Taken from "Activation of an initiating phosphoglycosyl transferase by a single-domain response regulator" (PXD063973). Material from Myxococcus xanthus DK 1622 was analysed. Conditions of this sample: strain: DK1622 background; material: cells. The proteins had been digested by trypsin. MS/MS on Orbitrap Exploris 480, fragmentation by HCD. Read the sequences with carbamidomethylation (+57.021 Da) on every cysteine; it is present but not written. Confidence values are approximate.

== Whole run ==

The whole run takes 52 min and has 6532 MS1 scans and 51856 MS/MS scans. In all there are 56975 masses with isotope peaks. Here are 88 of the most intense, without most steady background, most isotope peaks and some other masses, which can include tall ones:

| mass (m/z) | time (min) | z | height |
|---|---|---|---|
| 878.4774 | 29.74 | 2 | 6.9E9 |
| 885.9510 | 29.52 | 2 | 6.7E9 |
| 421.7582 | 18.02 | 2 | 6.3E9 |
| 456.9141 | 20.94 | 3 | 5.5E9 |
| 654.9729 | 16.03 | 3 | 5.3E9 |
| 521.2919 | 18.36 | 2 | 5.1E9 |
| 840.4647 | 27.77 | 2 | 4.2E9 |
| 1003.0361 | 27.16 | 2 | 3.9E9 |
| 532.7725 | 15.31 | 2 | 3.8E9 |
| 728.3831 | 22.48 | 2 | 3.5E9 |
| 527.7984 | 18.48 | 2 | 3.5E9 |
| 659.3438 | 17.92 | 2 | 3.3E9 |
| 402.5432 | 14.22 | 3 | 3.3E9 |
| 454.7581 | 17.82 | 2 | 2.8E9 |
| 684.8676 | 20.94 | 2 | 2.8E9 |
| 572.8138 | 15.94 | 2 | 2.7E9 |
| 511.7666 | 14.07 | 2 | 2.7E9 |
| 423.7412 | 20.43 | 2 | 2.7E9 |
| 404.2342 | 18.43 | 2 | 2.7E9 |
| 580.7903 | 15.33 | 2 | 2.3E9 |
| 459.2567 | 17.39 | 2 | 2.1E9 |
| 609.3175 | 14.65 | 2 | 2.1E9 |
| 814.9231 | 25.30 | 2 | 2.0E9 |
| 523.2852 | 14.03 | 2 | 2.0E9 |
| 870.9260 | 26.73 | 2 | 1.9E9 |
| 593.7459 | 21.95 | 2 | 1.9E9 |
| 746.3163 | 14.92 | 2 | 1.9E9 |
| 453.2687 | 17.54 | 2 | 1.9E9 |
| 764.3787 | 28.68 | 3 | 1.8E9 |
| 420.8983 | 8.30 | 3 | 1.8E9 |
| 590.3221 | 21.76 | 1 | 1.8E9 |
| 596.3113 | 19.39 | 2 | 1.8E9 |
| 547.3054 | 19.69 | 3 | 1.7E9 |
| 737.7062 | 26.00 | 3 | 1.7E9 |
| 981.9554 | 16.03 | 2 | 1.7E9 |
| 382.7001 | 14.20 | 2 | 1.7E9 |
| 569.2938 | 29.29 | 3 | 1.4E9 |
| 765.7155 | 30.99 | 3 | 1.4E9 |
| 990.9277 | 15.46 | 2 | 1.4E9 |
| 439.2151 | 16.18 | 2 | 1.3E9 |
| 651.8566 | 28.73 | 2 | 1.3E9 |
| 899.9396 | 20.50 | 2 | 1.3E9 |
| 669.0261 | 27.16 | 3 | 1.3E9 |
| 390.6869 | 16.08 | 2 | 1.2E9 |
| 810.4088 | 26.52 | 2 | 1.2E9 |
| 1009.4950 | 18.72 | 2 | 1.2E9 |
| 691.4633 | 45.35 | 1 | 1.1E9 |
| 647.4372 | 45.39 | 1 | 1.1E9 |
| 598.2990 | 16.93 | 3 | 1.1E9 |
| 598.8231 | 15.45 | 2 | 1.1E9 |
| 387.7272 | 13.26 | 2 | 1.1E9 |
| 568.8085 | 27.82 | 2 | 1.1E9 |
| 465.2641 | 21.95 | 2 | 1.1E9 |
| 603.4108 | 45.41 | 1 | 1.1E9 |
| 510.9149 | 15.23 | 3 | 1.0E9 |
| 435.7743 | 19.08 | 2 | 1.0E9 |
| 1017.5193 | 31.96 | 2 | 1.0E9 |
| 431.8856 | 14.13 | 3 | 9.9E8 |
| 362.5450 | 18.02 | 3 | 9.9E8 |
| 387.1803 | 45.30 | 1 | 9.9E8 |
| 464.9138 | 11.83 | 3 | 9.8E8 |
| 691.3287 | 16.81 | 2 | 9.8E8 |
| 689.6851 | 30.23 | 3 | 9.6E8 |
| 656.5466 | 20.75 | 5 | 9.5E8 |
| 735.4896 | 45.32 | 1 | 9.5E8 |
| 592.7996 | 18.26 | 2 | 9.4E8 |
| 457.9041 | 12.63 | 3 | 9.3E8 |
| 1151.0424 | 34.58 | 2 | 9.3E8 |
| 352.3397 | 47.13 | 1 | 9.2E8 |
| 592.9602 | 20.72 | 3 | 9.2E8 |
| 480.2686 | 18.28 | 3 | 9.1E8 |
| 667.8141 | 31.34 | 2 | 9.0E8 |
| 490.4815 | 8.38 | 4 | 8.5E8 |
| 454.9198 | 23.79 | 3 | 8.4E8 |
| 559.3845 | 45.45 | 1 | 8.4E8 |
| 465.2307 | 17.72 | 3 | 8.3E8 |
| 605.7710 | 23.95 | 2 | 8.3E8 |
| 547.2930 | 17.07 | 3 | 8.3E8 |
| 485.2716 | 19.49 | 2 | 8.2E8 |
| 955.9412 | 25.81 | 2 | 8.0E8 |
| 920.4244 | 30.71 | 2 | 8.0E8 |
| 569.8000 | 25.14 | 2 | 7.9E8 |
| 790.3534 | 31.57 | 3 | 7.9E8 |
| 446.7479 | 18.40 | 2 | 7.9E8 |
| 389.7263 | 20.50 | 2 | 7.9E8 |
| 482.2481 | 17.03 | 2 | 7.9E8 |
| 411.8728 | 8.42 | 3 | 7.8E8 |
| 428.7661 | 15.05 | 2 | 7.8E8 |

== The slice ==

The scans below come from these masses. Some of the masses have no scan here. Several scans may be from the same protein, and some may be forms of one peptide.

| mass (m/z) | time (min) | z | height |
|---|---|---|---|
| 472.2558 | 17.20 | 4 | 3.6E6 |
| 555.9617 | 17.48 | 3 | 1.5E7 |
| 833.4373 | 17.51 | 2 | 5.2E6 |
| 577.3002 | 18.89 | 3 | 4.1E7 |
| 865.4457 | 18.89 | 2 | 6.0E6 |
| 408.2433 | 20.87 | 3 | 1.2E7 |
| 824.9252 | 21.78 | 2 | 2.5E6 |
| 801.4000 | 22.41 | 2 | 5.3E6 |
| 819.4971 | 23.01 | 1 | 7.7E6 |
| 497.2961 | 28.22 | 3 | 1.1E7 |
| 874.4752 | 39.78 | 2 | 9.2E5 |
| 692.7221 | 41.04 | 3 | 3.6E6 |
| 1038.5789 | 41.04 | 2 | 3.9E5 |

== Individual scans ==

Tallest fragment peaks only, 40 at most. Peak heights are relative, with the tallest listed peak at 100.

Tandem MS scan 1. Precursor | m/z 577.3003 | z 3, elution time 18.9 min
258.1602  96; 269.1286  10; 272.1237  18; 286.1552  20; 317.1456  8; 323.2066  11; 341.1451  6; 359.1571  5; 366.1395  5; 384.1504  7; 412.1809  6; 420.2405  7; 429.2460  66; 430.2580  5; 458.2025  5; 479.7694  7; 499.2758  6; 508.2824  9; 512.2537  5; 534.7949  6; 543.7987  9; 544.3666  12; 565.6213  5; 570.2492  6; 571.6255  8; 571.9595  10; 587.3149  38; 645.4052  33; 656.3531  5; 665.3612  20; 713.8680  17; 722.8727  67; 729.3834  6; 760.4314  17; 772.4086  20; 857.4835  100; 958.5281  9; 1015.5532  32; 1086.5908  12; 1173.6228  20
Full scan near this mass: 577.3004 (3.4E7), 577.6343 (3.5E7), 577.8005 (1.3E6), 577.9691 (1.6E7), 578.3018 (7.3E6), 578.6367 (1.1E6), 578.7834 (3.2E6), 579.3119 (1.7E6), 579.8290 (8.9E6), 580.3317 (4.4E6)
Putative peptide: WVDGVSAGTPDTGALRK
How sure: confident
Fragment assignments:
a2	258.1602
int VDG	272.1237
b2	286.1552
int SAGT	317.1456
y6++	323.2066
int DGVS	359.1571
y8-H2O++	420.2405
y8++	429.2460
b4	458.2025
y9++	479.7694
y10-H2O++	499.2758
y10++	508.2824
y11-H2O++	534.7949
y11++	543.7987
precursor-NH3+++	571.6255
precursor-NH3+++ iso1	571.9595
y12++	587.3149
y6	645.4052
y14-H2O++	656.3531
y14++	665.3612
y15-H2O++	713.8680
y15++	722.8727
y7	760.4314
y16++	772.4086
y8	857.4835
y9	958.5281
y10	1015.5532
y11	1086.5908
y12	1173.6228

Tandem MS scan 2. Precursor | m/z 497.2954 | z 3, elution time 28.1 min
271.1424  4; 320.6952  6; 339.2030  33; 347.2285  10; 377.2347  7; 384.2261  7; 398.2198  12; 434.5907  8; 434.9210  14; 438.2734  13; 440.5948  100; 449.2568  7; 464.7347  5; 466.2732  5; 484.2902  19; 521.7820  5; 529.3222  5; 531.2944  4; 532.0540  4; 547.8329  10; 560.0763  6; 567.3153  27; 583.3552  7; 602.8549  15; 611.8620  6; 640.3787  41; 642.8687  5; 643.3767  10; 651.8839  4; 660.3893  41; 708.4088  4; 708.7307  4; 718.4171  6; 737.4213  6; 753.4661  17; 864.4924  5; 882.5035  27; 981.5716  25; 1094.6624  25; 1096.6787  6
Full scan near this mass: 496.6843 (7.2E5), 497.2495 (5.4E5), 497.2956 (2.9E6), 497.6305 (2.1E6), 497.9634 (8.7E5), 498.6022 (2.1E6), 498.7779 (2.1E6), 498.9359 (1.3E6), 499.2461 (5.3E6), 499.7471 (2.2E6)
Putative peptide: AVPQLVEIGVHSLK
How sure: confident
Fragment assignments:
y6++	320.6952
int PQL	339.2030
y3	347.2285
y7++	377.2347
int VPQL	438.2734
y12+++	440.5948
y4-H2O	466.2732
y4	484.2902
y10++	547.8329
int PQLVE	567.3153
y5	583.3552
y11-H2O++	602.8549
y11++	611.8620
y6	640.3787
y12-NH3++	651.8839
y12++	660.3893
b7	737.4213
y7	753.4661
y8-H2O	864.4924
y8	882.5035
y9	981.5716
y10	1094.6624

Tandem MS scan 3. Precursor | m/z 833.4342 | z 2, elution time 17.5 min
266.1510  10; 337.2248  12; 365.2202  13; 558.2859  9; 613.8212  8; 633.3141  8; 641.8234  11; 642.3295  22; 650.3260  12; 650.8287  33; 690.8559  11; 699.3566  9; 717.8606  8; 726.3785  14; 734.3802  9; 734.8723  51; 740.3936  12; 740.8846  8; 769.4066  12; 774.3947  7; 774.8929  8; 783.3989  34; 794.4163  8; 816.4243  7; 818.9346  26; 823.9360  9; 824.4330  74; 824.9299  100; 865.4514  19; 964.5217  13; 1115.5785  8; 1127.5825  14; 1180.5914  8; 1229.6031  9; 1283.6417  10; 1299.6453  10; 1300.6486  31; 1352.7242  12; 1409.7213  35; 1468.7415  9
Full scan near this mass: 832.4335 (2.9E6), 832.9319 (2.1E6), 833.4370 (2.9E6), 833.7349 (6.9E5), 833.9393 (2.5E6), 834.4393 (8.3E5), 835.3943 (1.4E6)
Putative peptide: QKGPQYVATAVQGYR
How sure: fairly confident
Fragment assignments:
y14++	769.4066
y7	794.4163
precursor-H2O++	824.4330
precursor-NH3++	824.9299
y8	865.4514
y9	964.5217
y10	1127.5825
y13	1409.7213

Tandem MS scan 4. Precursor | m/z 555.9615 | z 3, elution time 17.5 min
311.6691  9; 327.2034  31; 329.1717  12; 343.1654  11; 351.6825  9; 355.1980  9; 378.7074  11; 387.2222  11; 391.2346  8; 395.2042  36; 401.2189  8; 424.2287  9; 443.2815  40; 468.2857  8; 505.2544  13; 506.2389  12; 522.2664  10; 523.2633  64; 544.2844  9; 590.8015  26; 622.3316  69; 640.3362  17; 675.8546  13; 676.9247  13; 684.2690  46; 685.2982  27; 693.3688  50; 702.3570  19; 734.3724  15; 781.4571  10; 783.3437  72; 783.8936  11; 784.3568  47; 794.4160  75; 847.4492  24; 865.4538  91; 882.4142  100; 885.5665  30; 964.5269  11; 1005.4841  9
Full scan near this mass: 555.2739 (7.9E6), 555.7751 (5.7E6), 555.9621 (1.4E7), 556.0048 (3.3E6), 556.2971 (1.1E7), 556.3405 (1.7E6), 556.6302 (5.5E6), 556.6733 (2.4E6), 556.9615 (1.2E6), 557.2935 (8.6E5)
The same neutral mass as scan 3, in a different charge state and at about the same time. The peaks in common include that scan's y7, y8 and y9.
Putative peptide: QKGPQYVATAVQGYR
How sure: confident
Fragment assignments:
y5++	311.6691
b6-NH3++	343.1654
b6++	351.6825
y3	395.2042
b7++	401.2189
y8-H2O++	424.2287
y4-H2O	505.2544
y4-NH3	506.2389
b5-NH3	522.2664
y4	523.2633
y5	622.3316
y6	693.3688
b6	702.3570
y7	794.4160
y8-H2O	847.4492
y8	865.4538
y9	964.5269

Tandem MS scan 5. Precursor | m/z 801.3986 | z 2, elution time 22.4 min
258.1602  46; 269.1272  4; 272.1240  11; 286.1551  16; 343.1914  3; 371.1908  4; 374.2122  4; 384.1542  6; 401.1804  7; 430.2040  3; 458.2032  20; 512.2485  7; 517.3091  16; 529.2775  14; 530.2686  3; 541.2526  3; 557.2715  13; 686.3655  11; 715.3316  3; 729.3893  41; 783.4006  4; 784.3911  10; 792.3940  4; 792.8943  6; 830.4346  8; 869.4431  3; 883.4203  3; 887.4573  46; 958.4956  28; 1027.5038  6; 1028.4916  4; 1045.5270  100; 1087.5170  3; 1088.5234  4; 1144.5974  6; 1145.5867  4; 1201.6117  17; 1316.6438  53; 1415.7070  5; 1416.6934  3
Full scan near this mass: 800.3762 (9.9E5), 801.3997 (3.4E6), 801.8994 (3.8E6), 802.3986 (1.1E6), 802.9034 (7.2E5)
Against scan 1, this peptide measures about 128.10 Da lighter. The peaks in common include scan 1's b2 and b4. Moved by the same mass: scan 1's y6 to 517.3091 (y5 here), y8 to 729.3893 (y7 here), y9 to 830.4346 (y8 here), y10 to 887.4573 (y9 here), y11 to 958.4956 (y10 here).
Putative peptide: WVDGVSAGTPDTGALR
How sure: confident
Fragment assignments:
a2	258.1602
int VDG	272.1240
b2	286.1551
int VDGV	371.1908
b3	401.1804
b4	458.2032
y5	517.3091
a5	529.2775
b5	557.2715
y7	729.3893
precursor-H2O++	792.3940
precursor-H2O++ iso1	792.8943
y8	830.4346
y9-H2O	869.4431
y9	887.4573
y10	958.4956
y11-NH3	1028.4916
y11	1045.5270
y12	1144.5974
y13	1201.6117
y14	1316.6438
y15	1415.7070

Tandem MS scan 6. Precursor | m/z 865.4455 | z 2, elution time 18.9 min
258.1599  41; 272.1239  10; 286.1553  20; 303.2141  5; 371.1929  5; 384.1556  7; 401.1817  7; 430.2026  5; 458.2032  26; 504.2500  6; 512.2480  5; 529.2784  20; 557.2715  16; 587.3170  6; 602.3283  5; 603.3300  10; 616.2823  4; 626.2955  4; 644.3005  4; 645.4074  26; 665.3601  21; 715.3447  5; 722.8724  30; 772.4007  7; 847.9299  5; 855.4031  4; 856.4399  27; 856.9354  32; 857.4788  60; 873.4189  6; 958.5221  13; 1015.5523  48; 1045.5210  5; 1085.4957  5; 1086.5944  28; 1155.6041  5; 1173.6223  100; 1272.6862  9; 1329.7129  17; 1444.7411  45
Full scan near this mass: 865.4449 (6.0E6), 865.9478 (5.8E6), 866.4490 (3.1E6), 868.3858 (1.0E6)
Same neutral mass as scan 1, at another charge and at about the same time. The peaks in common include scan 1's y9, y10, y11, y12, y12++, y14++, y15++ and y16++.
Putative peptide: WVDGVSAGTPDTGALRK
How sure: confident
Fragment assignments:
a2	258.1599
int VDG	272.1239
b2	286.1553
y2	303.2141
int VDGV	371.1929
b3	401.1817
b4	458.2032
a5	529.2784
b5	557.2715
y12++	587.3170
b6-H2O	626.2955
b6	644.3005
y6	645.4074
y14++	665.3601
b7	715.3447
y15++	722.8724
y16++	772.4007
b9-H2O	855.4031
precursor-H2O++	856.4399
precursor-NH3++	856.9354
y8	857.4788
b9	873.4189
y9	958.5221
y10	1015.5523
b11	1085.4957
y11	1086.5944
y12-H2O	1155.6041
y12	1173.6223
y13	1272.6862
y14	1329.7129
y15	1444.7411

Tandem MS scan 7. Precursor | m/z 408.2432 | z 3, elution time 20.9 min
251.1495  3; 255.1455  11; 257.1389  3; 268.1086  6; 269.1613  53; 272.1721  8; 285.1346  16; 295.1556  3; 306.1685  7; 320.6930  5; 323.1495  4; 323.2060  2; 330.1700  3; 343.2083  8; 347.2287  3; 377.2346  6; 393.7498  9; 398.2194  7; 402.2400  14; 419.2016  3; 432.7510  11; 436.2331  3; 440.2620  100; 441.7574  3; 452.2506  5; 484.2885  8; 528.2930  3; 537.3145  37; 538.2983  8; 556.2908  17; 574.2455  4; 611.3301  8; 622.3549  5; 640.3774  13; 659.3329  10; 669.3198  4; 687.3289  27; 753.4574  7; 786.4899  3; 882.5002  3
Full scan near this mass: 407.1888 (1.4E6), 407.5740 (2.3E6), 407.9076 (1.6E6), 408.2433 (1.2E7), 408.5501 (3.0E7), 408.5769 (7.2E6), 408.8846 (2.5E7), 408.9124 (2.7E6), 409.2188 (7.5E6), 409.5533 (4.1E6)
Against scan 2, this peptide measures about 267.16 Da lighter. Recurring here: scan 2's y3, y4, y6++, y7, y7++ and y8.
Putative peptide: QLVEIGVHSLK
How sure: confident
Fragment assignments:
y6++	320.6930
b3-H2O	323.2060
y3	347.2287
y7++	377.2346
precursor-H2O+++	402.2400
y8-H2O++	432.7510
y8++	441.7574
b4-H2O	452.2506
y4	484.2885
b6-H2O	622.3549
y7	753.4574
y8	882.5002

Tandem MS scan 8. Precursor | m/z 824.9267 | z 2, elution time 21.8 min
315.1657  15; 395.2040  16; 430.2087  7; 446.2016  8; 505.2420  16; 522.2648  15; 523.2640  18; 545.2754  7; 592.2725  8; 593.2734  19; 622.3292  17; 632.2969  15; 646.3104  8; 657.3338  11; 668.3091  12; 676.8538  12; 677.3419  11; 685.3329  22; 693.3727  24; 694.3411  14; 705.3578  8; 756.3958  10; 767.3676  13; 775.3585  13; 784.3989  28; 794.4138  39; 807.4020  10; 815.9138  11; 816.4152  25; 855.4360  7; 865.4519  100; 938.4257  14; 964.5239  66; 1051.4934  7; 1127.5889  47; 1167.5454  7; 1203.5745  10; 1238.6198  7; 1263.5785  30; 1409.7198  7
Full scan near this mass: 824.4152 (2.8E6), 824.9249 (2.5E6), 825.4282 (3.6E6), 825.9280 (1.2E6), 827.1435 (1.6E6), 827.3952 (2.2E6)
Compared with scan 3, this peptide measures about 17.02 Da lighter. Recurring here: scan 3's y7, y8, y9, y10 and y13.
Putative peptide: [Gln->pyro-Glu]-QKGPQYVATAVQGYR
How sure: confident
Fragment assignments:
y3	395.2040
int GPQY	446.2016
b5-NH3	505.2420
b5	522.2648
y4	523.2640
y5	622.3292
a6	657.3338
b6-NH3	668.3091
y12++	676.8538
b6	685.3329
y6	693.3727
y13++	705.3578
b7-NH3	767.3676
b7	784.3989
y7	794.4138
precursor-H2O++	815.9138
precursor-NH3++	816.4152
b8	855.4360
y8	865.4519
y9	964.5239
y10	1127.5889
y11-NH3	1238.6198
y13	1409.7198

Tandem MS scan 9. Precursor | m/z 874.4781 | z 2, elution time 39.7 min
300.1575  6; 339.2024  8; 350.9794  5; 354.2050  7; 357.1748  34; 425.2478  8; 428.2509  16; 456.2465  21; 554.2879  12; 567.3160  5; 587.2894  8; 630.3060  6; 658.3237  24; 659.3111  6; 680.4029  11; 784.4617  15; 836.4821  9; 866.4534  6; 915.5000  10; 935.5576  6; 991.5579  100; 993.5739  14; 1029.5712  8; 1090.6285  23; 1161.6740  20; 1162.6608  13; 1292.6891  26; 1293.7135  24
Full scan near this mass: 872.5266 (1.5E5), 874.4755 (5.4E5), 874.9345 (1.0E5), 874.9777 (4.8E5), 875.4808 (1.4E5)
Putative peptide: DLAGVMAVPQLVEIGVH
How sure: confident
Fragment assignments:
b3	300.1575
int PQL	339.2024
b4	357.1748
y4	425.2478
a5	428.2509
b5	456.2465
y5	554.2879
int PQLVE	567.3160
b6	587.2894
b7	658.3237
int PQLVEI	680.4029
y9	991.5579
y10	1090.6285
y11	1161.6740
y12	1292.6891

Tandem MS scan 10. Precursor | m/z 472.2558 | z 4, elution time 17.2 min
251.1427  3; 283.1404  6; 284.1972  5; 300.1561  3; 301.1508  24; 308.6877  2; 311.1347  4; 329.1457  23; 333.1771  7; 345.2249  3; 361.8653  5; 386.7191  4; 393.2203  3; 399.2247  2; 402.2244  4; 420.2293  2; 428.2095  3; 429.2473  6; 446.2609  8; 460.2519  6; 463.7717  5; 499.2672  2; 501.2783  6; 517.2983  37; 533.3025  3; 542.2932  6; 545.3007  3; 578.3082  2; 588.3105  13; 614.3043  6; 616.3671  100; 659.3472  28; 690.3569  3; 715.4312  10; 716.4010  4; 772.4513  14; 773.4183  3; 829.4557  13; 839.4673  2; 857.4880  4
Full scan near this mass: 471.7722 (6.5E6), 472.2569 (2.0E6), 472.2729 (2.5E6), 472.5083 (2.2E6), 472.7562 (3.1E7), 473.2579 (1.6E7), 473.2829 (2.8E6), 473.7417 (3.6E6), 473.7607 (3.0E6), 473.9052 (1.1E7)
Relative to scan 1, the neutral mass is about 156.12 Da heavier. Shared peaks include that scan's y8 and y8++. Shifted by that mass: that scan's b4 to 614.3043 (b5 here).
Putative peptide: RWVDGVSAGTPDTGALRK
How sure: tentative
Fragment assignments:
y8++	429.2473
y10-H2O++	499.2672
y12-H2O++	578.3082
b5	614.3043
y8-H2O	839.4673
y8	857.4880
Another precursor seems to contribute: DGGVVALDAK [z=2] - b4 329.1457, y3 333.1771, y4 446.2609, y5 517.2983, y6 616.3671, y7 715.4312, y8 772.4513

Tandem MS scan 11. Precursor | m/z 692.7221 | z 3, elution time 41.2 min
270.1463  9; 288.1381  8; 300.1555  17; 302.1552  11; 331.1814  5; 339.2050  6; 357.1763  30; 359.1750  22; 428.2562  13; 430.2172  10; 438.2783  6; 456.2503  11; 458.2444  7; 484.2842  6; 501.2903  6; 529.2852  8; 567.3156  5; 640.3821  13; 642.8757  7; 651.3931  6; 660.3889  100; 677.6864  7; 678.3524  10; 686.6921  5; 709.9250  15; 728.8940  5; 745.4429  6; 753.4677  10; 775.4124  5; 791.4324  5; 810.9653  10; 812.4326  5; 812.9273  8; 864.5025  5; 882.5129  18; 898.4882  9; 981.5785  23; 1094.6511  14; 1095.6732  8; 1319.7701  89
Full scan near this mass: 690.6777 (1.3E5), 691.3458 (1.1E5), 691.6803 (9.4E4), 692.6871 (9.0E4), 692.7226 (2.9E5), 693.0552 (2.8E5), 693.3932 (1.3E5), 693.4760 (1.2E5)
Compared with scan 9, the neutral mass is about 328.20 Da heavier. Shared peaks include scan 9's b3, b4 and b5. Shifted by that mass: that scan's y4 to 753.4677 (y7 here), y9 to 1319.7701 (y12 here).
Putative peptide: DLAGVMAVPQLVEIGVHSLK
How sure: confident
Fragment assignments:
int GVM	288.1381
b3	300.1555
int VMA	302.1552
int PQL	339.2050
b4	357.1763
int AGVM	359.1750
b5	456.2503
y4	484.2842
int PQLVE	567.3156
y6	640.3821
y12-H2O++	651.3931
y12++	660.3889
y13++	709.9250
y14++	745.4429
y7	753.4677
y15++	810.9653
y8-H2O	864.5025
y8	882.5129
y9	981.5785
y10	1094.6511
y12	1319.7701

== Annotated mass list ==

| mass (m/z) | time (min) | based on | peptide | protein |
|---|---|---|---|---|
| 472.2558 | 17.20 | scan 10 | RWVDGVSAGTPDTGALRK (uncertain) | Peptidase, U32 family (Q1D047), if the peptide is right |
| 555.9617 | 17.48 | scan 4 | QKGPQYVATAVQGYR | Peptidase, U32 family (Q1D047) |
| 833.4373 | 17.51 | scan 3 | QKGPQYVATAVQGYR | Peptidase, U32 family (Q1D047) |
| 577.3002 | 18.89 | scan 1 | WVDGVSAGTPDTGALRK | Peptidase, U32 family (Q1D047) |
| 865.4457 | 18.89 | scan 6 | WVDGVSAGTPDTGALRK | Peptidase, U32 family (Q1D047) |
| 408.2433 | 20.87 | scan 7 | QLVEIGVHSLK | Peptidase, U32 family (Q1D047) |
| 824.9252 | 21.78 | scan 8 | [Gln->pyro-Glu]-QKGPQYVATAVQGYR | Peptidase, U32 family (Q1D047) |
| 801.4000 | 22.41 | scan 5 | WVDGVSAGTPDTGALR | Peptidase, U32 family (Q1D047) |
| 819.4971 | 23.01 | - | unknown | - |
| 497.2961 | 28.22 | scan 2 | AVPQLVEIGVHSLK | Peptidase, U32 family (Q1D047) |
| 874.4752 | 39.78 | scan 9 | DLAGVMAVPQLVEIGVH | Peptidase, U32 family (Q1D047) |
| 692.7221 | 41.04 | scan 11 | DLAGVMAVPQLVEIGVHSLK | Peptidase, U32 family (Q1D047) |
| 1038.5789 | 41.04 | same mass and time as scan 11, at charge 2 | DLAGVMAVPQLVEIGVHSLK | Peptidase, U32 family (Q1D047) |

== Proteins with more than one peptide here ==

- Scans 1, 2, 3, 4, 5, 6, 7, 8, 9 and 11: 7 peptides of Peptidase, U32 family (MXAN_5839, Q1D047). These scans cover residues 225-244, 249-263 and 265-281 of its 878 residues. Scan 10 may belong here too.